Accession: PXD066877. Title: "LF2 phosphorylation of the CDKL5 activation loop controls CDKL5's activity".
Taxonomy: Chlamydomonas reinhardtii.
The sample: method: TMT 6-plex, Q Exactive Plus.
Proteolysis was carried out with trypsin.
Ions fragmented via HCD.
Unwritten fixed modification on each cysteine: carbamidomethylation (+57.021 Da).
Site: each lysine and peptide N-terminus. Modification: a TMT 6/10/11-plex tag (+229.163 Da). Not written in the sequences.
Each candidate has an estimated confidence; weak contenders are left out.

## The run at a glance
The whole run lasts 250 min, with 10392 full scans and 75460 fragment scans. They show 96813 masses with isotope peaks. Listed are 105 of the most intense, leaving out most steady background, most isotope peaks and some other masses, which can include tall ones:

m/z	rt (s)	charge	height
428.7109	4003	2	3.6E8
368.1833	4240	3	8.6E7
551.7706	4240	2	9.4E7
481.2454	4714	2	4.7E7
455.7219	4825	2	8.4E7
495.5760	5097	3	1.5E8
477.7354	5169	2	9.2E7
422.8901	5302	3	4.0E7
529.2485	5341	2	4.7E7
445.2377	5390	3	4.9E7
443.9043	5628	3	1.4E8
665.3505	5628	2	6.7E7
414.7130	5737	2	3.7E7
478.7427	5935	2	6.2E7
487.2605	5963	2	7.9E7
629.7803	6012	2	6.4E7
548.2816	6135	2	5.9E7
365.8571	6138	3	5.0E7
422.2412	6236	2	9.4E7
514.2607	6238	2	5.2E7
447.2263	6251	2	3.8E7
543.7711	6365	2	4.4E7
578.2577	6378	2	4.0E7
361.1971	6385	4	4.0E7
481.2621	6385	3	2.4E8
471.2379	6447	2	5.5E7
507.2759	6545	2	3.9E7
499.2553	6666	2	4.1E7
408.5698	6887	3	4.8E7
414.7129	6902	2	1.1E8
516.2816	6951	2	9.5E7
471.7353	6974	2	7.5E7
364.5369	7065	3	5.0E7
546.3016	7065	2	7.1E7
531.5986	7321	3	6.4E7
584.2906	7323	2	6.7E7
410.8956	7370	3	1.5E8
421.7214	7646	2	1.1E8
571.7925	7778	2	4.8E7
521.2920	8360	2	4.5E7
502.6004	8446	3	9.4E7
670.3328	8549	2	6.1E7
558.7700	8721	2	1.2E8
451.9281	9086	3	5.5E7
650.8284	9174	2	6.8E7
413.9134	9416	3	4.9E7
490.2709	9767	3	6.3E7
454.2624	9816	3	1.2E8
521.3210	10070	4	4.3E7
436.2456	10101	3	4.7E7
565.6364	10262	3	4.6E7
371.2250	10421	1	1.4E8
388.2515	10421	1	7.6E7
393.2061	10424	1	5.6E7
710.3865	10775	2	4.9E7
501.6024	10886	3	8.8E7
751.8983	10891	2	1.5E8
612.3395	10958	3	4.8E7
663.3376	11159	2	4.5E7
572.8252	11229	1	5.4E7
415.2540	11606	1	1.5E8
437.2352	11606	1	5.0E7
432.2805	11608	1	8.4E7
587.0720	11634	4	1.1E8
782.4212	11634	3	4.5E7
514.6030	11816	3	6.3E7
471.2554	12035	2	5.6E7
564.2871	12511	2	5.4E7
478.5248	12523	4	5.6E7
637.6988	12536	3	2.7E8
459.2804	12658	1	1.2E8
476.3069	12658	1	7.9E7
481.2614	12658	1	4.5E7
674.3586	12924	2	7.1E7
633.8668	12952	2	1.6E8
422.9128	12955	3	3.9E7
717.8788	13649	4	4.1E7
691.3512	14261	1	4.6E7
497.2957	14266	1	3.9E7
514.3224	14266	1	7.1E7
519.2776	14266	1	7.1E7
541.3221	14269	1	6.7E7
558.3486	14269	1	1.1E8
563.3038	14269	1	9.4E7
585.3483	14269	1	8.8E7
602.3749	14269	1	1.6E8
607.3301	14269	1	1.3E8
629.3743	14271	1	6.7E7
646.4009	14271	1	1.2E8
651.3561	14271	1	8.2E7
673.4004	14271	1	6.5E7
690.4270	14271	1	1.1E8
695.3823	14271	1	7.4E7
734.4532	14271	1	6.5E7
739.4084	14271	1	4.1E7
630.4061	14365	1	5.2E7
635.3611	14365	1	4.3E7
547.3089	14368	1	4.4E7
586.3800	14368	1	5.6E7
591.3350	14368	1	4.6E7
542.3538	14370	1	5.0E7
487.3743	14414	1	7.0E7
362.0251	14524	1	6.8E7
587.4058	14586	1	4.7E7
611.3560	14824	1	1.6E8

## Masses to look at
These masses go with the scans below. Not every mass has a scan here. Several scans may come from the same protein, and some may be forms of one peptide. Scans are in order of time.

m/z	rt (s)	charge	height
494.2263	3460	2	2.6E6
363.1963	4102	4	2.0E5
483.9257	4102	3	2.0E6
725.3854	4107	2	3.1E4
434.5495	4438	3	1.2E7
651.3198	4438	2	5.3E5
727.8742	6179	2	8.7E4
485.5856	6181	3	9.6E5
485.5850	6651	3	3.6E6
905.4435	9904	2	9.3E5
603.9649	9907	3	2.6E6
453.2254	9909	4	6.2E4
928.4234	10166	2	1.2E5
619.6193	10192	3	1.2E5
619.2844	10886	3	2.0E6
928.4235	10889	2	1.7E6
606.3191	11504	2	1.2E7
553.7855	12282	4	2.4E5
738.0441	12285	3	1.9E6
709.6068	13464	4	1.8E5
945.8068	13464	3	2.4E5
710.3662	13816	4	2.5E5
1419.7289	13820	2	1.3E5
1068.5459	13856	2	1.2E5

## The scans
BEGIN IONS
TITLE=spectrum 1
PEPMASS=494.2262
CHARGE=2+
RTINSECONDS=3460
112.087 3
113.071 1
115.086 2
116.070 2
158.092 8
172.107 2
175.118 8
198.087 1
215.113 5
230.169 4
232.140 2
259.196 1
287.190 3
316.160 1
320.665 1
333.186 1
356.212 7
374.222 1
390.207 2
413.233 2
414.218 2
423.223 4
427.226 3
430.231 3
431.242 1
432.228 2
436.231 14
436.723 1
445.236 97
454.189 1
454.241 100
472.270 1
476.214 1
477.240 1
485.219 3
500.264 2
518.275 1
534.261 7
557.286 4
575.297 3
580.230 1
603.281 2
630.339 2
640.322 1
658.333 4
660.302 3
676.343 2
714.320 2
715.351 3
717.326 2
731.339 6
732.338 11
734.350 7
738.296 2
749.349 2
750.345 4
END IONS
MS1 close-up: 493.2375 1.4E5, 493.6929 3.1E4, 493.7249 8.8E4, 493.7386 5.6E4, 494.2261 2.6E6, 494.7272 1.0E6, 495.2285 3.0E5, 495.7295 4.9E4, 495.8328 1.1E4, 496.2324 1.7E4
Peptide matches: {"GS[Phospho]GSGTGR": "99%"}
Assignments: y1 at 175.118 | y2 at 232.140 | y3 at 333.186 | y4 at 390.207 | y5 at 477.240 | y6 at 534.261 | b1 at 287.190 | b2 at 454.189 | y1-NH3 at 158.092 | y2-NH3 at 215.113 | y3-NH3 at 316.160 | y7-H3PO4 at 603.281 | b2-H3PO4 at 356.212 | b3-H3PO4 at 413.233 | b4-H3PO4 at 500.264 | b4-H2O at 580.230 | b5-H3PO4 at 557.286 | b6-H3PO4 at 658.333 | b6-H2O at 738.296 | b7-H3PO4 at 715.351 | a1 at 259.196 | parent-H3PO4^2 at 445.236 | parent-H2O^2 at 485.219 | Imm-R-NH3 at 112.087 | cleaved tag at 230.169

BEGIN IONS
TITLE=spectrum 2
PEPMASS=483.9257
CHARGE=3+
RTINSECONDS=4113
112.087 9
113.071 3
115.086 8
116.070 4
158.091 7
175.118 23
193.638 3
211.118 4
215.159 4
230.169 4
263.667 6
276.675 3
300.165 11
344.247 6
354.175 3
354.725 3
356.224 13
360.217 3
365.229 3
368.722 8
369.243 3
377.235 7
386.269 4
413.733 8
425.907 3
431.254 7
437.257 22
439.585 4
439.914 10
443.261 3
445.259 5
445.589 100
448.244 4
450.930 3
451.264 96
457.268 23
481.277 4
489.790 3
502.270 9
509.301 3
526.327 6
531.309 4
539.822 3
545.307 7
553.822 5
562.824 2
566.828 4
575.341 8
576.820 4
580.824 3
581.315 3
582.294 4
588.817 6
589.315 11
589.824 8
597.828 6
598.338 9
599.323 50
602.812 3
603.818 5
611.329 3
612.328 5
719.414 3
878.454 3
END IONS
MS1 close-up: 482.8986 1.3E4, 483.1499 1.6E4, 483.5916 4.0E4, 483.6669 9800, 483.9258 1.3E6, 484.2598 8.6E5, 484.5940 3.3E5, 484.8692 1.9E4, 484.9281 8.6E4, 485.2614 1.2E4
Peptide matches: {"RAS[Phospho]ARPGAQAR": "99%"}
Assignments: y1 at 175.118 | y5 at 502.270 | y6 at 599.323 | y6^2 at 300.165 | y8^2 at 413.733 | b1 at 386.269 | b1^2 at 193.638 | b9^2 at 602.812 | y1-NH3 at 158.091 | y6-NH3 at 582.294 | y9-H3PO4^2 at 448.244 | b3-H3PO4 at 526.327 | b3-H3PO4^2 at 263.667 | b5-H3PO4^2 at 377.235 | b8-H3PO4^2 at 489.790 | b9-H3PO4^2 at 553.822 | parent-H3PO4^3 at 451.264 | int PGAQ at 354.175 | Imm-R-NH3 at 112.087 | cleaved tag at 230.169

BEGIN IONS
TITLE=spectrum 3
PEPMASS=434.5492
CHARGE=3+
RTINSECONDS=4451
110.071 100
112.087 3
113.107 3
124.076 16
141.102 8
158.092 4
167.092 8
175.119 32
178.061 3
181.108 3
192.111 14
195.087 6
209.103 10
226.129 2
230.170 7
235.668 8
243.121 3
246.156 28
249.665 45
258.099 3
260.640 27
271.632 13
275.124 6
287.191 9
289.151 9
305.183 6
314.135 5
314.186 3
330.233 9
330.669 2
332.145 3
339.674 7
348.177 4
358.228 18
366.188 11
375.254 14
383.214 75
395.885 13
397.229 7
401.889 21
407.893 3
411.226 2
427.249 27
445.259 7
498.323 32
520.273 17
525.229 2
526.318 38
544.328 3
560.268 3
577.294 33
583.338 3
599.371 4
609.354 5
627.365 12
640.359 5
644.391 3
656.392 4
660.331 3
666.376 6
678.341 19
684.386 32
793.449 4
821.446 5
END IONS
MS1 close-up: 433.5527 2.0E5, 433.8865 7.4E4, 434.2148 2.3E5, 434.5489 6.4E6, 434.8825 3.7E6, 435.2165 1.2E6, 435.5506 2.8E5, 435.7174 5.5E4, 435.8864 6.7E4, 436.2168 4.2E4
Peptide matches: {"GAS[Phospho]VTGHHAR": "98%"}
Assignments: y1 at 175.119 | y2 at 246.156 | y3 at 383.214 | y3^2 at 192.111 | y4 at 520.273 | y4^2 at 260.640 | y5 at 577.294 | y5^2 at 289.151 | y6 at 678.341 | y6^2 at 339.674 | b1 at 287.191 | b2 at 358.228 | b3 at 525.229 | y1-NH3 at 158.092 | y3-NH3 at 366.188 | y5-NH3 at 560.268 | y6-H2O at 660.331 | y6-H2O^2 at 330.669 | b3-H3PO4 at 427.249 | b4-H3PO4 at 526.318 | b5-H3PO4 at 627.365 | b6-H3PO4 at 684.386 | b7-H3PO4 at 821.446 | b7-H3PO4^2 at 411.226 | a2 at 330.233 | parent-H3PO4^3 at 401.889 | int GH-CO at 167.092 | int HA-CO at 181.108 | int GH at 195.087 | int HA at 209.103 | int HH at 275.124 | int GHH at 332.145 | Imm-H at 110.071 | Imm-R-NH3 at 112.087 | cleaved tag at 230.170

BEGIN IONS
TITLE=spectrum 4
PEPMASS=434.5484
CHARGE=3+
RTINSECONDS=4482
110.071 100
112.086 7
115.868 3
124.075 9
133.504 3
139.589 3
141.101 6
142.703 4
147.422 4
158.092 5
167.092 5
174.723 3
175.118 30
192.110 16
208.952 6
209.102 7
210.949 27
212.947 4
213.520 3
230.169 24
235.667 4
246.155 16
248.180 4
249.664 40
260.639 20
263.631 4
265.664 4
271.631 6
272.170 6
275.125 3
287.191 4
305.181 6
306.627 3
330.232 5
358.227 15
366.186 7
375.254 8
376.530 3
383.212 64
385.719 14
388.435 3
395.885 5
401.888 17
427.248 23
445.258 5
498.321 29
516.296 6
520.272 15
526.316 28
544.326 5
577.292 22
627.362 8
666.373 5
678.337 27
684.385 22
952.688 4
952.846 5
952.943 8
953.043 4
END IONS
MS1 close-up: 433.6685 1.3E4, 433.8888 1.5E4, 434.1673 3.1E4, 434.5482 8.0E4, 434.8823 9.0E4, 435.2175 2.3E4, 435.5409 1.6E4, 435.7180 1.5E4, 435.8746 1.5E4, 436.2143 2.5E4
The same precursor as scan 3. Recurring here: that scan's y1, y2, y3, y3^2, y4, y4^2, y5 and y6.
Peptide matches: {"GAS[Phospho]VTGHHAR": "80%", "GASVT[Phospho]GHHAR": "20%"}
Too few site-determining ions to place the modification firmly.
Assignments, assuming the first: y1 at 175.118 | y2 at 246.155 | y3 at 383.212 | y3^2 at 192.110 | y4 at 520.272 | y4^2 at 260.639 | y5 at 577.292 | y6 at 678.337 | b1 at 287.191 | b2 at 358.227 | y1-NH3 at 158.092 | y3-NH3 at 366.186 | b3-H3PO4 at 427.248 | b4-H3PO4 at 526.316 | b5-H3PO4 at 627.362 | b6-H3PO4 at 684.385 | a2 at 330.232 | parent-H3PO4^3 at 401.888 | int HA at 209.102 | int HH at 275.125 | Imm-H at 110.071 | Imm-R-NH3 at 112.086 | cleaved tag at 230.169

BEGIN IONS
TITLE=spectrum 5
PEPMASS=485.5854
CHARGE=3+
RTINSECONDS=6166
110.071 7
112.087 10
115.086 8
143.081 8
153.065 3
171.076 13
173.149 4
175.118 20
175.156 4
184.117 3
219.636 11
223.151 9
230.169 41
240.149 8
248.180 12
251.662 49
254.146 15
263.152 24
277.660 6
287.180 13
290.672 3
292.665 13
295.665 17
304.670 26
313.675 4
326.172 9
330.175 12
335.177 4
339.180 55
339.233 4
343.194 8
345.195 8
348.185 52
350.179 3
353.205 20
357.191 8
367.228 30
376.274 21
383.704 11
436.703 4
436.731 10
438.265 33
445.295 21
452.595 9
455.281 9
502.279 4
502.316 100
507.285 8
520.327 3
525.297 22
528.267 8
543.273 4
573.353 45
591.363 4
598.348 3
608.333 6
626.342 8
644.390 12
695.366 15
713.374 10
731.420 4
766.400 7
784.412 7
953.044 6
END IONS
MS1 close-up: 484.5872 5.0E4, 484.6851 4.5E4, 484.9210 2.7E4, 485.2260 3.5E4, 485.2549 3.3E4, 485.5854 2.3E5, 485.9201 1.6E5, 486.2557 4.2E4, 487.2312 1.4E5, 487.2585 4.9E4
Peptide matches: {"HASTSAAGS[Phospho]K": "99%"}
Assignments: y1 at 376.274 | y2 at 543.273 | b1 at 367.228 | b1^2 at 184.117 | b2 at 438.265 | b2^2 at 219.636 | b3 at 525.297 | b3^2 at 263.152 | b4 at 626.342 | b4^2 at 313.675 | b5 at 713.374 | b5^2 at 357.191 | b6 at 784.412 | y2-H3PO4 at 445.295 | y2-H3PO4^2 at 223.151 | y3-H3PO4 at 502.316 | y3-H3PO4^2 at 251.662 | y4-H3PO4 at 573.353 | y4-H3PO4^2 at 287.180 | y5-H3PO4 at 644.390 | y6-H3PO4 at 731.420 | b3-H2O at 507.285 | b3-H2O^2 at 254.146 | b4-H2O at 608.333 | b4-H2O^2 at 304.670 | b5-H2O at 695.366 | b5-H2O^2 at 348.185 | b6-H2O at 766.400 | b6-H2O^2 at 383.704 | a1 at 339.233 | a4 at 598.348 | int AA-CO at 115.086 | int AA at 143.081 | Imm-H at 110.071 | cleaved tag at 230.169

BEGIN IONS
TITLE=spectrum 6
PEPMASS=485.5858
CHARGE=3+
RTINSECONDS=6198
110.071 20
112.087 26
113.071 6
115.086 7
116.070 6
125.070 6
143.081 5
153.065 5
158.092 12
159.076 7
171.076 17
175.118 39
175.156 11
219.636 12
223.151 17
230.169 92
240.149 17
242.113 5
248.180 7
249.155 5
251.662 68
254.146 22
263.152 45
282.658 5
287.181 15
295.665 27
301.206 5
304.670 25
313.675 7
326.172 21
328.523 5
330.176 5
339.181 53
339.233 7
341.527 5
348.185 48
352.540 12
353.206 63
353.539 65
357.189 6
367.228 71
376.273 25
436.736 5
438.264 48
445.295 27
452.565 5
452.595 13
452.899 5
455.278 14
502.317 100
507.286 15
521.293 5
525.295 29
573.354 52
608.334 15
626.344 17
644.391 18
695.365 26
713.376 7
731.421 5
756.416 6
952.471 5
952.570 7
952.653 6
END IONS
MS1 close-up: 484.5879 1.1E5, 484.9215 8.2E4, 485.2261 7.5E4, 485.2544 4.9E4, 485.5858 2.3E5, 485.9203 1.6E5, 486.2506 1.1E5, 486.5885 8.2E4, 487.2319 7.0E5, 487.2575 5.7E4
Same precursor as scan 5. The peaks in common include scan 5's b2^2, b3, b3^2, b4, b4^2, b5, b5^2 and y1.
Peptide matches: {"HASTSAAGS[Phospho]K": "99%"}
Assignments: y1 at 376.273 | b1 at 367.228 | b2 at 438.264 | b2^2 at 219.636 | b3 at 525.295 | b3^2 at 263.152 | b4 at 626.344 | b4^2 at 313.675 | b5 at 713.376 | b5^2 at 357.189 | y2-H3PO4 at 445.295 | y2-H3PO4^2 at 223.151 | y3-H3PO4 at 502.317 | y3-H3PO4^2 at 251.662 | y4-H3PO4 at 573.354 | y4-H3PO4^2 at 287.181 | y5-H3PO4 at 644.391 | y6-H3PO4 at 731.421 | b3-H2O at 507.286 | b3-H2O^2 at 254.146 | b4-H2O at 608.334 | b4-H2O^2 at 304.670 | b5-H2O at 695.365 | b5-H2O^2 at 348.185 | a1 at 339.233 | int AA-CO at 115.086 | int AA at 143.081 | int AS at 159.076 | Imm-H at 110.071 | cleaved tag at 230.169

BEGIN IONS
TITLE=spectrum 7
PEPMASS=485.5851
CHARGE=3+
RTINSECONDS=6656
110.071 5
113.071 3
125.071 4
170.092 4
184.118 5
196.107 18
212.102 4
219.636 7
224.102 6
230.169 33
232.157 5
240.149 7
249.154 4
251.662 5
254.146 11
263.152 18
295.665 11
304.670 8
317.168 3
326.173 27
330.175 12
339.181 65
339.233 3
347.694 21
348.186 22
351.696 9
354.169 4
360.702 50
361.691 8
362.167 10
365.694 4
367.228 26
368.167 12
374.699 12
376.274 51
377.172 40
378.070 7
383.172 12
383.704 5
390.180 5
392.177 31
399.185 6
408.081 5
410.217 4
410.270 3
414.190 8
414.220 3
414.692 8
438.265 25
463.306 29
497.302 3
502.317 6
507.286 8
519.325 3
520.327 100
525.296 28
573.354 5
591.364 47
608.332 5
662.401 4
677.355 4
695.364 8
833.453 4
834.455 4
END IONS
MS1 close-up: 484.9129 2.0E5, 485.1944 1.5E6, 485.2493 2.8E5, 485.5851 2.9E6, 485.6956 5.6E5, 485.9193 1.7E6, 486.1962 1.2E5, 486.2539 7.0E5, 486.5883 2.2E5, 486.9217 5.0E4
Same precursor as scan 5, but 8 min later. A modification may sit on another residue here, which would move the fragments between the two sites. Shared peaks include scan 5's b1, b1^2, b2, b2^2, b3, b3^2 and y1.
Peptide matches: {"HAST[Phospho]SAAGSK": "75%", "HASTS[Phospho]AAGSK": "15%", "HAS[Phospho]TSAAGSK": "5%"}
Too few site-determining ions to place the modification firmly.
Assignments, assuming the first: y1 at 376.274 | y2 at 463.306 | y2^2 at 232.157 | y3 at 520.327 | y4 at 591.364 | y5 at 662.401 | b1 at 367.228 | b1^2 at 184.118 | b2 at 438.265 | b2^2 at 219.636 | b3 at 525.296 | b3^2 at 263.152 | y3-H2O at 502.317 | y3-H2O^2 at 251.662 | y4-H2O at 573.354 | b3-H2O at 507.286 | b3-H2O^2 at 254.146 | b4-H3PO4 at 608.332 | b4-H3PO4^2 at 304.670 | b5-H3PO4 at 695.364 | b5-H3PO4^2 at 348.186 | b6-H3PO4^2 at 383.704 | a1 at 339.233 | a2 at 410.270 | a3 at 497.302 | Imm-H at 110.071 | cleaved tag at 230.169

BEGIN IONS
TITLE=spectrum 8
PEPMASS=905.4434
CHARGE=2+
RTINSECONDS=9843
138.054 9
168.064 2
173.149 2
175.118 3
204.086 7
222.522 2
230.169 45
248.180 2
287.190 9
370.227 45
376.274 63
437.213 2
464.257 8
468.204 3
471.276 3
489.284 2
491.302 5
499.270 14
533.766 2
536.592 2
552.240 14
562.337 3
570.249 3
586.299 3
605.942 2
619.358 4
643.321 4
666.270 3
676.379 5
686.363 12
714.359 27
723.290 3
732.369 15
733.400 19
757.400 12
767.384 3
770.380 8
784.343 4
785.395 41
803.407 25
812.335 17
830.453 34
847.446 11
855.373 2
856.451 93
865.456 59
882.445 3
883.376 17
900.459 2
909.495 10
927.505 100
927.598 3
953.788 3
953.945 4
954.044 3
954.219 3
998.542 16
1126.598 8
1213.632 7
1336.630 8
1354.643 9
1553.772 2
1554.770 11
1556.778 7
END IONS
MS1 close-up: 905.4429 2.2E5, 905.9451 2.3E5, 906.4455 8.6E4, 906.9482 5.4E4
Peptide matches: {"GT[Phospho]ESGAAPPGGGADK": "99%"}
Assignments: y1 at 376.274 | y2 at 491.302 | y3 at 562.337 | y4 at 619.358 | y5 at 676.379 | y6 at 733.400 | y7 at 830.453 | y8 at 927.505 | y8^2 at 464.257 | y9 at 998.542 | y11 at 1126.598 | y12 at 1213.632 | b1 at 287.190 | b2 at 468.204 | b6 at 812.335 | b7 at 883.376 | y8-H2O at 909.495 | b2-H3PO4 at 370.227 | b3-H3PO4 at 499.270 | b4-H3PO4 at 586.299 | b4-H2O at 666.270 | b5-H3PO4 at 643.321 | b5-H2O at 723.290 | b6-H3PO4 at 714.359 | b7-H3PO4 at 785.395 | b8-H3PO4 at 882.445 | b14-H3PO4 at 1336.630 | a6 at 784.343 | a7 at 855.373 | parent-H3PO4^2 at 856.451 | int PPGGGA at 437.213 | cleaved tag at 230.169

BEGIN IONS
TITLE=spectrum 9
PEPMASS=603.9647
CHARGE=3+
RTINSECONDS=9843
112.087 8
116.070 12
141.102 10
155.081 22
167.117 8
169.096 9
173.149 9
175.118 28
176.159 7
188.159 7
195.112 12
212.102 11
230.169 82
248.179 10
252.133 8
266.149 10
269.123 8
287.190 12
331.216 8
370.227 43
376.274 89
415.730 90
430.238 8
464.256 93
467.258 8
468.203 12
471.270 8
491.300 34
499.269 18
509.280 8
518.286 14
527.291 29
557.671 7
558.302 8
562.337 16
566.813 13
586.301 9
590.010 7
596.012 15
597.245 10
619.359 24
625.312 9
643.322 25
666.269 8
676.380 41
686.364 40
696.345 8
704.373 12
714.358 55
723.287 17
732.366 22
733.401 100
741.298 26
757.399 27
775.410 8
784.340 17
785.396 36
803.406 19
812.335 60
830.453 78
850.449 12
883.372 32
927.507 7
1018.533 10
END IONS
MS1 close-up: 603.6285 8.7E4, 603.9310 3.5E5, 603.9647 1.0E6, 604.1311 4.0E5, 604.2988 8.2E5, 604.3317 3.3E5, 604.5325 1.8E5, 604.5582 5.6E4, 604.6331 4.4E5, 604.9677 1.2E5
The same neutral mass as scan 8, at another charge and at about the same time. Recurring here: that scan's y2, y3, y4, y5, y6, y7, y8 and y8^2.
Peptide matches: {"GT[Phospho]ESGAAPPGGGADK": "99%"}
Assignments: y1 at 376.274 | y2 at 491.300 | y3 at 562.337 | y4 at 619.359 | y5 at 676.380 | y6 at 733.401 | y7 at 830.453 | y7^2 at 415.730 | y8 at 927.507 | y8^2 at 464.256 | b1 at 287.190 | b2 at 468.203 | b3 at 597.245 | b5 at 741.298 | b6 at 812.335 | b7 at 883.372 | b2-H3PO4 at 370.227 | b3-H3PO4 at 499.269 | b4-H3PO4 at 586.301 | b4-H2O at 666.269 | b5-H3PO4 at 643.322 | b5-H2O at 723.287 | b6-H3PO4 at 714.358 | b7-H3PO4 at 785.396 | a6 at 784.340 | int AP-CO at 141.102 | int PG at 155.081 | int PP-CO at 167.117 | int AP at 169.096 | int PP at 195.112 | int PGG at 212.102 | int PPG at 252.133 | int APP at 266.149 | int PGGG at 269.123 | cleaved tag at 230.169

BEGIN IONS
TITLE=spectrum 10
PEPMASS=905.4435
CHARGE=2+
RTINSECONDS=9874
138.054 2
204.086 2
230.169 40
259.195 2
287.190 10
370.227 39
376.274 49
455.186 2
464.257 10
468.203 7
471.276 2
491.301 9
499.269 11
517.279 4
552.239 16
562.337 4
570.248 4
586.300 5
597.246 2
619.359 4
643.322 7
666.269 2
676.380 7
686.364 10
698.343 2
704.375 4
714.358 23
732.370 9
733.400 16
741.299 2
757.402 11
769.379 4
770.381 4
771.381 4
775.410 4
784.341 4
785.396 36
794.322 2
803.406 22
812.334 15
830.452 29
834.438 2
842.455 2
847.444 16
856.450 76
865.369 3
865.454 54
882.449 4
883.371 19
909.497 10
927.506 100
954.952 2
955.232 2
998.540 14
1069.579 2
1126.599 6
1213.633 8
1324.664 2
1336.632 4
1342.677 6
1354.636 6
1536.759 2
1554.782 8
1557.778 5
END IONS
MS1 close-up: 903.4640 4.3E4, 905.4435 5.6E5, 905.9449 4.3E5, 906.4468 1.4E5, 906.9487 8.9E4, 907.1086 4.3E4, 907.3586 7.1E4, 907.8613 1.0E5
Same neutral mass as scan 9, at another charge. Recurring here: scan 9's y2, y3, y4, y5, y6, y7, y8 and y8^2.
Peptide matches: {"GT[Phospho]ESGAAPPGGGADK": "99%"}
Assignments: y1 at 376.274 | y2 at 491.301 | y3 at 562.337 | y4 at 619.359 | y5 at 676.380 | y6 at 733.400 | y7 at 830.452 | y8 at 927.506 | y8^2 at 464.257 | y9 at 998.540 | y10 at 1069.579 | y11 at 1126.599 | y12 at 1213.633 | y13 at 1342.677 | b1 at 287.190 | b2 at 468.203 | b3 at 597.246 | b5 at 741.299 | b6 at 812.334 | b7 at 883.371 | y8-H2O at 909.497 | y13-H2O at 1324.664 | b2-H3PO4 at 370.227 | b3-H3PO4 at 499.269 | b4-H3PO4 at 586.300 | b4-H2O at 666.269 | b5-H3PO4 at 643.322 | b6-H3PO4 at 714.358 | b6-H2O at 794.322 | b7-H3PO4 at 785.396 | b7-H2O at 865.369 | b8-H3PO4 at 882.449 | b14-H3PO4 at 1336.632 | a1 at 259.195 | a6 at 784.341 | parent-H3PO4^2 at 856.450 | int PGGGAD at 455.186 | cleaved tag at 230.169

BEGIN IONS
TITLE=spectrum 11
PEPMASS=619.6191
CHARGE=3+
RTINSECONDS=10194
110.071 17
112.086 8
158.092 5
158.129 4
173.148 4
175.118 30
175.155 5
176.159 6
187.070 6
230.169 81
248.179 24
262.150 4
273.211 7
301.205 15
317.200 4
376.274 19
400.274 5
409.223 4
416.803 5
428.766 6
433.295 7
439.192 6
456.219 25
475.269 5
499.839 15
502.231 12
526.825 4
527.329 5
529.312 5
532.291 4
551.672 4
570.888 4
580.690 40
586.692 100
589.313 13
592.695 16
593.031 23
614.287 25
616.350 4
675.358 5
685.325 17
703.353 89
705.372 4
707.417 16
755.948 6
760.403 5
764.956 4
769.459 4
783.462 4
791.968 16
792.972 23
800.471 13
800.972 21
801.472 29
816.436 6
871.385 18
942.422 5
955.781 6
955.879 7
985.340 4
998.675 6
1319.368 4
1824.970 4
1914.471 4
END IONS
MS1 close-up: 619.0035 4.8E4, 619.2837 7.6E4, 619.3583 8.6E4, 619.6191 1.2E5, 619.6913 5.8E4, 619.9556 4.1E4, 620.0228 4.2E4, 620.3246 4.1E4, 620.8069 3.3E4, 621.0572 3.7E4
Peptide matches: {"SASGGNLAGEASAPDS[Phospho]R with an M+1 precursor": "60%", "SASGGNLAGEAS[Phospho]APDSR with an M+1 precursor": "35%"}
Too few site-determining ions to place the modification firmly.
Assignments, assuming the first: y1 at 175.118 | b1 at 317.200 | b3 at 475.269 | b4 at 532.291 | b5 at 589.313 | b6 at 703.353 | b7 at 816.436 | y1-NH3 at 158.092 | y4-H3PO4 at 456.219 | y6-H3PO4 at 614.287 | y7-H3PO4 at 685.325 | y9-H3PO4 at 871.385 | y10-H3PO4 at 942.422 | a6 at 675.358 | Imm-R-NH3 at 112.086 | cleaved tag at 230.169

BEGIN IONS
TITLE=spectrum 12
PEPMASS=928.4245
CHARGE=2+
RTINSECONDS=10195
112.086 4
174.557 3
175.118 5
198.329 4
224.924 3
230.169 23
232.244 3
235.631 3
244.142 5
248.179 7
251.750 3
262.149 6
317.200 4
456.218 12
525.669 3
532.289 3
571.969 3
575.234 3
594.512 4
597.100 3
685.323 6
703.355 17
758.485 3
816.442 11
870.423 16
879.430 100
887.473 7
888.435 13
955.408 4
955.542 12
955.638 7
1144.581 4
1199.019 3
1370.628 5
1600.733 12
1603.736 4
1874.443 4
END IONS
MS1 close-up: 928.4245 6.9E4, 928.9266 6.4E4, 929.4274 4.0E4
Peptide matches: {"SASGGNLAGEASAPDS[Phospho]R": "80%", "SASGGNLAGEAS[Phospho]APDSR": "20%"}
Too few site-determining ions to place the modification firmly.
Assignments, assuming the first: y1 at 175.118 | b1 at 317.200 | b4 at 532.289 | b6 at 703.355 | b7 at 816.442 | b8 at 887.473 | b11 at 1144.581 | y2-H3PO4 at 244.142 | y4-H3PO4 at 456.218 | y7-H3PO4 at 685.323 | y15-H3PO4 at 1370.628 | parent-H3PO4^2 at 879.430 | Imm-R-NH3 at 112.086 | cleaved tag at 230.169

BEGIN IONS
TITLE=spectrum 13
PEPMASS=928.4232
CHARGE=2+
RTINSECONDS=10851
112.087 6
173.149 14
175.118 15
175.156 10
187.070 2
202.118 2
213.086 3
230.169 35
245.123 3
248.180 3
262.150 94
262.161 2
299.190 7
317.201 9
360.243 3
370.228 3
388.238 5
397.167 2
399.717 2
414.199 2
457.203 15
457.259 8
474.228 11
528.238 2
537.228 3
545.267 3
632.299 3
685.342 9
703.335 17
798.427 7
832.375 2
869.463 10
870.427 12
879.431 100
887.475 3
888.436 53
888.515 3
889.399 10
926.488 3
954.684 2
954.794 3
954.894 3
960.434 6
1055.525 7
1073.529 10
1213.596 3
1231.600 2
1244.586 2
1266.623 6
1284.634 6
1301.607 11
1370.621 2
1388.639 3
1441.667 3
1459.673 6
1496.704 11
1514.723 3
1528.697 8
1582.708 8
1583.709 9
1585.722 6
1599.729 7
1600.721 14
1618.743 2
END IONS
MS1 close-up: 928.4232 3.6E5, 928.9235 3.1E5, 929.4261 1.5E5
Peptide matches: {"S[Phospho]ASGGNLAGEASAPDSR": "95%"}
Assignments: y1 at 175.118 | y2 at 262.150 | y4 at 474.228 | y5 at 545.267 | y6 at 632.299 | y7 at 703.335 | y8 at 832.375 | y9 at 889.399 | y10 at 960.434 | y11 at 1073.529 | y13 at 1244.586 | y14 at 1301.607 | y15 at 1388.639 | y16 at 1459.673 | b1 at 397.167 | y2-NH3 at 245.123 | y4-NH3 at 457.203 | y5-NH3 at 528.238 | y15-H2O at 1370.621 | y16-H2O at 1441.667 | b2-H3PO4 at 370.228 | b3-H3PO4 at 457.259 | b3-H2O at 537.228 | b6-H3PO4 at 685.342 | b7-H3PO4 at 798.427 | b8-H3PO4 at 869.463 | b9-H3PO4 at 926.488 | b10-H3PO4 at 1055.525 | b12-H3PO4 at 1213.596 | b13-H3PO4 at 1284.634 | b15-H3PO4 at 1496.704 | parent-H3PO4^2 at 879.431 | int GE at 187.070 | int PD at 213.086 | Imm-R-NH3 at 112.087 | cleaved tag at 230.169

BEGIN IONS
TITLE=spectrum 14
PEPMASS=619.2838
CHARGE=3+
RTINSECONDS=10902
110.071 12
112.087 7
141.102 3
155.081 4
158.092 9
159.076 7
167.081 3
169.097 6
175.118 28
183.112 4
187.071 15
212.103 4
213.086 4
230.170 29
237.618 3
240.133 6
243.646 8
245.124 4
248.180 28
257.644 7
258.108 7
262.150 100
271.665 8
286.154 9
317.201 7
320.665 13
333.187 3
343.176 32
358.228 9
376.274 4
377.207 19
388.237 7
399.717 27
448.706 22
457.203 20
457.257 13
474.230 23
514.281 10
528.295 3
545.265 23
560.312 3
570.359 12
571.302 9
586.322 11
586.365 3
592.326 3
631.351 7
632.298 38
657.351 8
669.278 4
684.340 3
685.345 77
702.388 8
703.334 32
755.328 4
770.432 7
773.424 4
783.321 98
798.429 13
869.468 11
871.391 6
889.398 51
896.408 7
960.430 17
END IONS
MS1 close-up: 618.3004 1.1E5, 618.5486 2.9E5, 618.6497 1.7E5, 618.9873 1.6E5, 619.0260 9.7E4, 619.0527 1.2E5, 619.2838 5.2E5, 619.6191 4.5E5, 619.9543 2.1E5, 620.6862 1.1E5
Same neutral mass as scan 13, in a different charge state. A modification may sit on another residue here, which would move the fragments between the two sites. The peaks in common include scan 13's y1, y2, y4, y5, y6, y7, y9 and y10.
Peptide matches: {"SAS[Phospho]GGNLAGEASAPDSR": "99%"}
Assignments: y1 at 175.118 | y2 at 262.150 | y4 at 474.230 | y4^2 at 237.618 | y5 at 545.265 | y6 at 632.298 | y7 at 703.334 | y9 at 889.398 | y10 at 960.430 | b1 at 317.201 | b2 at 388.237 | b5 at 669.278 | b6 at 783.321 | b7 at 896.408 | y1-NH3 at 158.092 | y2-NH3 at 245.124 | y4-NH3 at 457.203 | y9-H2O at 871.391 | b3-H3PO4 at 457.257 | b4-H3PO4 at 514.281 | b5-H3PO4 at 571.302 | b6-H3PO4 at 685.345 | b7-H3PO4 at 798.429 | b8-H3PO4 at 869.468 | a6 at 755.328 | int AP-CO at 141.102 | int AS at 159.076 | int AP at 169.097 | int GE at 187.071 | int PD at 213.086 | int AGE at 258.108 | Imm-R-NH3 at 112.087 | cleaved tag at 230.170

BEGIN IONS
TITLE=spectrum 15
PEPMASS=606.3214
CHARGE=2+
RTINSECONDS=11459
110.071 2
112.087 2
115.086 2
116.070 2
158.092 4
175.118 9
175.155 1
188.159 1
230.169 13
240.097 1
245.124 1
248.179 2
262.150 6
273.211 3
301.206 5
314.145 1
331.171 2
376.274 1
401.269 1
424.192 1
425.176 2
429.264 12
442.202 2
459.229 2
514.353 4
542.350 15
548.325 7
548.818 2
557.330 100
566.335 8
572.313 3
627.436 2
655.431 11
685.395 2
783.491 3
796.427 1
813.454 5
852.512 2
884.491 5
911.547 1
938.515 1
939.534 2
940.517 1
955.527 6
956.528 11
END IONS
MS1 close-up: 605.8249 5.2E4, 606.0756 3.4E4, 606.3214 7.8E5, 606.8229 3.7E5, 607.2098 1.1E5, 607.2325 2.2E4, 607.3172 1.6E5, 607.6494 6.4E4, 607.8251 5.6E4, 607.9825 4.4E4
Peptide matches: {"AQLLQS[Phospho]SR": "99%"}
Assignments: y1 at 175.118 | y2 at 262.150 | b1 at 301.206 | b2 at 429.264 | b3 at 542.350 | b4 at 655.431 | b5 at 783.491 | y1-NH3 at 158.092 | y2-NH3 at 245.124 | y3-H3PO4 at 331.171 | y4-H3PO4 at 459.229 | y5-H3PO4 at 572.313 | y6-H3PO4 at 685.395 | y7-H3PO4 at 813.454 | b6-H3PO4 at 852.512 | b7-H3PO4 at 939.534 | a1 at 273.211 | a2 at 401.269 | a3 at 514.353 | a4 at 627.436 | parent-H3PO4^2 at 557.330 | Imm-R-NH3 at 112.087 | cleaved tag at 230.169

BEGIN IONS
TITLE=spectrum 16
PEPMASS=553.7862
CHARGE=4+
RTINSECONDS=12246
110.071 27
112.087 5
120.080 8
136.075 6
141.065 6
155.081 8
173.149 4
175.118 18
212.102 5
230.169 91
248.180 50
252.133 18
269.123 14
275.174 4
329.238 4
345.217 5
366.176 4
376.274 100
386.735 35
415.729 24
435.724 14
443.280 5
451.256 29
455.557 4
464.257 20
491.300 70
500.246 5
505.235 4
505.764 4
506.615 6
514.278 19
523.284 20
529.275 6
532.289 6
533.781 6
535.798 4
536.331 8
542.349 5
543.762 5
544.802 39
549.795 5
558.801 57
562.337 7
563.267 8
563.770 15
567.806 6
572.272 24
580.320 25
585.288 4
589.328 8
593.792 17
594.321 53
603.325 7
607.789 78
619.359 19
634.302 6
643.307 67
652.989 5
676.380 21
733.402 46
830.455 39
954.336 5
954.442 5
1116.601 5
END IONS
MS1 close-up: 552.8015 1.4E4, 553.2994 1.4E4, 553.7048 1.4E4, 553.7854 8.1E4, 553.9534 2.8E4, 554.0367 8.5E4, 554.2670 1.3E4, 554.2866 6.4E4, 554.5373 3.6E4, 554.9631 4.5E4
Against scan 10, this peptide measures about 402.24 Da heavier. The peaks in common include scan 10's y1, y2, y3, y4, y5, y6, y7 and y8^2.
Peptide matches: {"FVRGT[Phospho]ESGAAPPGGGADK": "99%"}
Assignments: y1 at 376.274 | y2 at 491.300 | y3 at 562.337 | y4 at 619.359 | y5 at 676.380 | y6 at 733.402 | y7 at 830.455 | y7^2 at 415.729 | y8^2 at 464.257 | b4^2 at 345.217 | b5^2 at 435.724 | b6^2 at 500.246 | b7^2 at 543.762 | b8^2 at 572.272 | b9^2 at 607.789 | b10^2 at 643.307 | b5-H3PO4^2 at 386.735 | b6-H3PO4^2 at 451.256 | b8-H3PO4^2 at 523.284 | b8-H2O^2 at 563.267 | b9-H3PO4 at 1116.601 | b9-H3PO4^2 at 558.801 | b10-H3PO4^2 at 594.321 | b10-H2O^2 at 634.302 | int PG at 155.081 | int PGG at 212.102 | int PPG at 252.133 | int PGGG at 269.123 | int PPGGG at 366.176 | Imm-R-NH3 at 112.087 | Imm-F at 120.080 | cleaved tag at 230.169

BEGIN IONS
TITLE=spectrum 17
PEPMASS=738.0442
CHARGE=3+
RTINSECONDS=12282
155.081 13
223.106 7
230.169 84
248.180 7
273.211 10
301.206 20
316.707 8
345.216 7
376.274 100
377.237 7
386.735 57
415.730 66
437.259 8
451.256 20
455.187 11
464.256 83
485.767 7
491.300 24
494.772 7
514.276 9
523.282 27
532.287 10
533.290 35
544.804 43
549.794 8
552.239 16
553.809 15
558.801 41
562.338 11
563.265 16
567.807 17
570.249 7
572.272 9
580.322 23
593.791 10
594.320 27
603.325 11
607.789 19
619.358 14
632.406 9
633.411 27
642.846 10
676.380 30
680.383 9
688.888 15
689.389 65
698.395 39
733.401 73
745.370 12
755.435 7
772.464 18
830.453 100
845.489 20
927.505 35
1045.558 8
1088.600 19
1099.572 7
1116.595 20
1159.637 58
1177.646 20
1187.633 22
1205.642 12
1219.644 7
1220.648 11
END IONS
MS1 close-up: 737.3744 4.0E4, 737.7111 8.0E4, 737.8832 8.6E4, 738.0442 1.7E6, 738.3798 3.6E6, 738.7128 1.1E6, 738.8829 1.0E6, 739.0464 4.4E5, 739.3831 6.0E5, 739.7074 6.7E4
The same neutral mass as scan 16, in a different charge state. The peaks in common include that scan's y2, y3, y4, y5, y6, y7, y7^2 and y8^2.
Peptide matches: {"FVRGT[Phospho]ESGAAPPGGGADK": "99%"}
Assignments: y1 at 376.274 | y2 at 491.300 | y3 at 562.338 | y4 at 619.358 | y5 at 676.380 | y6 at 733.401 | y7 at 830.453 | y7^2 at 415.730 | y8 at 927.505 | y8^2 at 464.256 | b1 at 377.237 | b3 at 632.406 | b3^2 at 316.707 | b4^2 at 345.216 | b8^2 at 572.272 | b9^2 at 607.789 | b5-H3PO4 at 772.464 | b5-H3PO4^2 at 386.735 | b6-H3PO4^2 at 451.256 | b7-H3PO4^2 at 494.772 | b8-H3PO4 at 1045.558 | b8-H3PO4^2 at 523.282 | b8-H2O^2 at 563.265 | b9-H3PO4 at 1116.595 | b9-H3PO4^2 at 558.801 | b10-H3PO4 at 1187.633 | b10-H3PO4^2 at 594.320 | b11-H3PO4^2 at 642.846 | int PG at 155.081 | int PGGGAD at 455.187 | cleaved tag at 230.169

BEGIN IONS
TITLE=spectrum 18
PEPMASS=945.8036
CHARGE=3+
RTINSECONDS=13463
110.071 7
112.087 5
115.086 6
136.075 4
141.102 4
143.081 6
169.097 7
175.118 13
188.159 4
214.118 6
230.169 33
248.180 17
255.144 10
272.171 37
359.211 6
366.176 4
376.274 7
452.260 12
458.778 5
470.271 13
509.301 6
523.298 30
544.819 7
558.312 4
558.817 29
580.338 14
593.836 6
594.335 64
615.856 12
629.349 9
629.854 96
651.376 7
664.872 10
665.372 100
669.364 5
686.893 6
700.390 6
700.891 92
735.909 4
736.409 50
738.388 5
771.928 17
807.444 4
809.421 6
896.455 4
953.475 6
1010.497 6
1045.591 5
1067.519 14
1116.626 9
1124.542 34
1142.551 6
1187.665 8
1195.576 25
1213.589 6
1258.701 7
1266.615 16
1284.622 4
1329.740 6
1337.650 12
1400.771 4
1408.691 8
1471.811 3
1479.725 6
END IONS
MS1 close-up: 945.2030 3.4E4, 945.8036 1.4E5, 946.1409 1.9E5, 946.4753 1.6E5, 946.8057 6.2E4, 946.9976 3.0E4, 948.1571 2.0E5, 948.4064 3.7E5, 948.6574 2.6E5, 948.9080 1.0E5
Peptide matches: {"EAKEEAAAAAAAAGGGGSAS[Phospho]AQPTPR": "90%"}
Assignments: y1 at 175.118 | y2 at 272.171 | y4 at 470.271 | y6 at 669.364 | b1 at 359.211 | b4^2 at 458.778 | b5 at 1045.591 | b5^2 at 523.298 | b6 at 1116.626 | b6^2 at 558.817 | b7 at 1187.665 | b7^2 at 594.335 | b8 at 1258.701 | b8^2 at 629.854 | b9 at 1329.740 | b9^2 at 665.372 | b10 at 1400.771 | b10^2 at 700.891 | b11 at 1471.811 | b11^2 at 736.409 | b12^2 at 771.928 | b13^2 at 807.444 | y2-NH3 at 255.144 | y4-H2O at 452.260 | y7-H3PO4 at 738.388 | y8-H3PO4 at 809.421 | y9-H3PO4 at 896.455 | y10-H3PO4 at 953.475 | y11-H3PO4 at 1010.497 | y12-H3PO4 at 1067.519 | y13-H3PO4 at 1124.542 | y14-H3PO4 at 1195.576 | y15-H3PO4 at 1266.615 | y16-H3PO4 at 1337.650 | y17-H3PO4 at 1408.691 | y18-H3PO4 at 1479.725 | int AA-CO at 115.086 | int AA at 143.081 | int AAA at 214.118 | Imm-R-NH3 at 112.087 | cleaved tag at 230.169

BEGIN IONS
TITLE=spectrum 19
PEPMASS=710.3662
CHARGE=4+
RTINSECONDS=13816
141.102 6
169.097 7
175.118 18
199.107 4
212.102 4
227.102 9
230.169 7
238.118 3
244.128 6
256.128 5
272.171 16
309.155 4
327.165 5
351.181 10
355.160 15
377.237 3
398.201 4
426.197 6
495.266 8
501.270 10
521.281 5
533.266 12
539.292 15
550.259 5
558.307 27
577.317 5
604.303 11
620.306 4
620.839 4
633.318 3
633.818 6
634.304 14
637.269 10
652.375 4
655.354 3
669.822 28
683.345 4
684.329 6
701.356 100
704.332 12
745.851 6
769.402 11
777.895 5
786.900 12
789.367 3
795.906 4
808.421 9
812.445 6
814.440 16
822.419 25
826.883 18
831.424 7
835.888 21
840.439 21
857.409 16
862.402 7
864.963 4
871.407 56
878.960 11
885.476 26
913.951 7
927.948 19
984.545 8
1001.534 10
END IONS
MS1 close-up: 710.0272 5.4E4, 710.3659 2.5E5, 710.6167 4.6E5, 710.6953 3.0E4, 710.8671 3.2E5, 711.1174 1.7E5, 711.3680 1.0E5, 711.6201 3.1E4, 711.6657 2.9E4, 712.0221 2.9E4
Peptide matches: {"FAEAQRS[Phospho]PAASTSGALVALPASAAER": "99%"}
Assignments: y1 at 175.118 | y5 at 533.266 | y6 at 604.303 | y7 at 701.356 | y7^2 at 351.181 | y8 at 814.440 | y9 at 885.476 | y10 at 984.545 | b1 at 377.237 | b3 at 577.317 | b7^2 at 550.259 | b9^2 at 634.304 | b10^2 at 669.822 | b14^2 at 835.888 | b15^2 at 871.407 | b16^2 at 927.948 | y7-H2O at 683.345 | y7-NH3 at 684.329 | b7-H3PO4 at 1001.534 | b7-H3PO4^2 at 501.270 | b10-H3PO4^2 at 620.839 | b11-H2O^2 at 704.332 | b14-H3PO4^2 at 786.900 | b14-H2O^2 at 826.883 | b15-H3PO4^2 at 822.419 | b15-H2O^2 at 862.402 | b16-H3PO4^2 at 878.960 | int PA-CO at 141.102 | int PA at 169.097 | int PAS-H2O at 238.118 | int PAS at 256.128 | int PAAS at 327.165 | int PASAA at 398.201 | cleaved tag at 230.169

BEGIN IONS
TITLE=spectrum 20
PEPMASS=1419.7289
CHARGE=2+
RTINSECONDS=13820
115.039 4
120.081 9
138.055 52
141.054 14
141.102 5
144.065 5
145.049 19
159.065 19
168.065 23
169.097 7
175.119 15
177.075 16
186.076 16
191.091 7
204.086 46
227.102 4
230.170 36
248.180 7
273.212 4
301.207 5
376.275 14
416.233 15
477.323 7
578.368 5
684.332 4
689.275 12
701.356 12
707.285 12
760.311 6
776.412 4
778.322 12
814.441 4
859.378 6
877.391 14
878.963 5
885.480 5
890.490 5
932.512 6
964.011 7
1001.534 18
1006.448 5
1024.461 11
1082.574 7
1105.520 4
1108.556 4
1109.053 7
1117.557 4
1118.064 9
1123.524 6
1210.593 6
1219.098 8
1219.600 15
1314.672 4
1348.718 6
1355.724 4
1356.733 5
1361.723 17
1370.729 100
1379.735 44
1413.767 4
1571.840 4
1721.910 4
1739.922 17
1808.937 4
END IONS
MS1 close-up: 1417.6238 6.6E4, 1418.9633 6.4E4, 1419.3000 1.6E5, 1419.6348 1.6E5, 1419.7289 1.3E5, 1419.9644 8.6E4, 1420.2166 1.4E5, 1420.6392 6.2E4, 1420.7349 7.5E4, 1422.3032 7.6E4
The same neutral mass as scan 19, in a different charge state and at about the same time. Recurring here: that scan's y1, y7, y8 and y9.
Peptide matches: {"FAEAQRS[Phospho]PAASTSGALVALPASAAER": "90%"}
Assignments: y1 at 175.119 | y7 at 701.356 | y8 at 814.441 | y9 at 885.480 | y15 at 1413.767 | y17 at 1571.840 | y19 at 1739.922 | b5 at 776.412 | b6 at 932.512 | b20^2 at 1118.064 | y7-NH3 at 684.332 | y19-H2O at 1721.910 | y20-H3PO4 at 1808.937 | y23-H3PO4^2 at 1082.574 | b7-H3PO4 at 1001.534 | b16-H3PO4^2 at 878.963 | b18-H3PO4^2 at 964.011 | parent-H3PO4^2 at 1370.729 | Imm-F at 120.081 | cleaved tag at 230.170

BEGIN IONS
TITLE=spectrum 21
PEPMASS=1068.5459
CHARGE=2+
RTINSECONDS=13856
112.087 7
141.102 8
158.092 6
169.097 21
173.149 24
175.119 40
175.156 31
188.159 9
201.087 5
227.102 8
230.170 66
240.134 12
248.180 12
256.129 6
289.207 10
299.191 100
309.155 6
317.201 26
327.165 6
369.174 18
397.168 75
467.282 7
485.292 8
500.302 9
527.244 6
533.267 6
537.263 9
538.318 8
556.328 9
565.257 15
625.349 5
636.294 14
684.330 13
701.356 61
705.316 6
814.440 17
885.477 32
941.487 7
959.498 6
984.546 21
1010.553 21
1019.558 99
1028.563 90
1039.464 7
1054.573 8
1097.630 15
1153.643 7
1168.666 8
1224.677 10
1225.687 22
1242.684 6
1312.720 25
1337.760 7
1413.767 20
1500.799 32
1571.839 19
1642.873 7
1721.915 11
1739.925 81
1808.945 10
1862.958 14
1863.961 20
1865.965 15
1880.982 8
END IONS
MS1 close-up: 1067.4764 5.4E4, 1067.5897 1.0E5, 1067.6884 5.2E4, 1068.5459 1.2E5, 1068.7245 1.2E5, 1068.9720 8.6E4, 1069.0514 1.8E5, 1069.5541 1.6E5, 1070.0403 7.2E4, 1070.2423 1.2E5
Against scan 19, this peptide measures about 702.36 Da lighter. Recurring here: scan 19's y1, y5, y7, y8, y9 and y10.
Peptide matches: {"S[Phospho]PAASTSGALVALPASAAER": "99%"}
Assignments: y1 at 175.119 | y5 at 533.267 | y7 at 701.356 | y8 at 814.440 | y9 at 885.477 | y10 at 984.546 | y11 at 1097.630 | y12 at 1168.666 | y13 at 1225.687 | y14 at 1312.720 | y15 at 1413.767 | y16 at 1500.799 | y17 at 1571.839 | y18 at 1642.873 | y19 at 1739.925 | b1 at 397.168 | b3 at 565.257 | b4 at 636.294 | b9 at 1039.464 | y1-NH3 at 158.092 | y7-NH3 at 684.330 | y19-H2O at 1721.915 | b3-H3PO4 at 467.282 | b4-H3PO4 at 538.318 | b5-H3PO4 at 625.349 | b5-H2O at 705.316 | b9-H3PO4 at 941.487 | b10-H3PO4 at 1054.573 | b11-H3PO4 at 1153.643 | b12-H3PO4 at 1224.677 | b13-H3PO4 at 1337.760 | a1 at 369.174 | a3 at 537.263 | parent-H3PO4^2 at 1019.558 | int PA-CO at 141.102 | int PA at 169.097 | int AE at 201.087 | int PAA at 240.134 | int PAS at 256.129 | int PAAS at 327.165 | int PASAAE at 527.244 | Imm-R-NH3 at 112.087 | cleaved tag at 230.170

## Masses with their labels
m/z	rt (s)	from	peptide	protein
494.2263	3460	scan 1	GS[Phospho]GSGTGR	Deleted in lung and esophageal cancer protein 1 Ig-like domain-containing protein (A0A2K3DQM4)
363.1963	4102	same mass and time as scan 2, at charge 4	RAS[Phospho]ARPGAQAR	Deleted in lung and esophageal cancer protein 1 Ig-like domain-containing protein (A0A2K3DQM4)
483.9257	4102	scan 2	RAS[Phospho]ARPGAQAR	Deleted in lung and esophageal cancer protein 1 Ig-like domain-containing protein (A0A2K3DQM4)
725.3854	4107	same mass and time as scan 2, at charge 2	RAS[Phospho]ARPGAQAR	Deleted in lung and esophageal cancer protein 1 Ig-like domain-containing protein (A0A2K3DQM4)
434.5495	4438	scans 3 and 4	GAS[Phospho]VTGHHAR	Deleted in lung and esophageal cancer protein 1 Ig-like domain-containing protein (A0A2K3DQM4)
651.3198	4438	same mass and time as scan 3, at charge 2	GAS[Phospho]VTGHHAR	Deleted in lung and esophageal cancer protein 1 Ig-like domain-containing protein (A0A2K3DQM4)
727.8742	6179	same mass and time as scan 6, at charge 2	HASTSAAGS[Phospho]K	Deleted in lung and esophageal cancer protein 1 Ig-like domain-containing protein (A0A2K3DQM4)
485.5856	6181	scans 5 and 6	HASTSAAGS[Phospho]K	Deleted in lung and esophageal cancer protein 1 Ig-like domain-containing protein (A0A2K3DQM4)
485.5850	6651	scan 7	HAST[Phospho]SAAGSK (site uncertain)	Deleted in lung and esophageal cancer protein 1 Ig-like domain-containing protein (A0A2K3DQM4)
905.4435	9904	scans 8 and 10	GT[Phospho]ESGAAPPGGGADK	Deleted in lung and esophageal cancer protein 1 Ig-like domain-containing protein (A0A2K3DQM4)
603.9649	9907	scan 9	GT[Phospho]ESGAAPPGGGADK	Deleted in lung and esophageal cancer protein 1 Ig-like domain-containing protein (A0A2K3DQM4)
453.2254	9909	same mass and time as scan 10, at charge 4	GT[Phospho]ESGAAPPGGGADK	Deleted in lung and esophageal cancer protein 1 Ig-like domain-containing protein (A0A2K3DQM4)
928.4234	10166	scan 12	SASGGNLAGEASAPDS[Phospho]R (site uncertain)	Deleted in lung and esophageal cancer protein 1 Ig-like domain-containing protein (A0A2K3DQM4)
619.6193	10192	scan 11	SASGGNLAGEASAPDS[Phospho]R with an M+1 precursor (site uncertain)	Deleted in lung and esophageal cancer protein 1 Ig-like domain-containing protein (A0A2K3DQM4)
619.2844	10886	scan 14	SAS[Phospho]GGNLAGEASAPDSR	Deleted in lung and esophageal cancer protein 1 Ig-like domain-containing protein (A0A2K3DQM4)
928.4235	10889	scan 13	S[Phospho]ASGGNLAGEASAPDSR	Deleted in lung and esophageal cancer protein 1 Ig-like domain-containing protein (A0A2K3DQM4)
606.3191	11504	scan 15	AQLLQS[Phospho]SR	Deleted in lung and esophageal cancer protein 1 Ig-like domain-containing protein (A0A2K3DQM4)
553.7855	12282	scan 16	FVRGT[Phospho]ESGAAPPGGGADK	Deleted in lung and esophageal cancer protein 1 Ig-like domain-containing protein (A0A2K3DQM4)
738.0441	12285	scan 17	FVRGT[Phospho]ESGAAPPGGGADK	Deleted in lung and esophageal cancer protein 1 Ig-like domain-containing protein (A0A2K3DQM4)
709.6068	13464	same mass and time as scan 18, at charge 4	EAKEEAAAAAAAAGGGGSAS[Phospho]AQPTPR	Deleted in lung and esophageal cancer protein 1 Ig-like domain-containing protein (A0A2K3DQM4)
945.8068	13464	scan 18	EAKEEAAAAAAAAGGGGSAS[Phospho]AQPTPR	Deleted in lung and esophageal cancer protein 1 Ig-like domain-containing protein (A0A2K3DQM4)
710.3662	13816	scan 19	FAEAQRS[Phospho]PAASTSGALVALPASAAER	Deleted in lung and esophageal cancer protein 1 Ig-like domain-containing protein (A0A2K3DQM4)
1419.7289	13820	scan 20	FAEAQRS[Phospho]PAASTSGALVALPASAAER	Deleted in lung and esophageal cancer protein 1 Ig-like domain-containing protein (A0A2K3DQM4)
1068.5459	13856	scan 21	S[Phospho]PAASTSGALVALPASAAER	Deleted in lung and esophageal cancer protein 1 Ig-like domain-containing protein (A0A2K3DQM4)

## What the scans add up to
- Scans 1, 2, 3, 4, 5, 6, 7, 8, 9, 10, 11, 12, 13, 14, 15, 16, 17, 18, 19, 20 and 21: 11 peptides of Deleted in lung and esophageal cancer protein 1 Ig-like domain-containing protein (CHLRE_06g296850v5, A0A2K3DQM4). These scans cover residues 754-761, 948-955, 993-1028, 1349-1358, 1363-1373, 1441-1458 and 2044-2086 of its 2215 residues.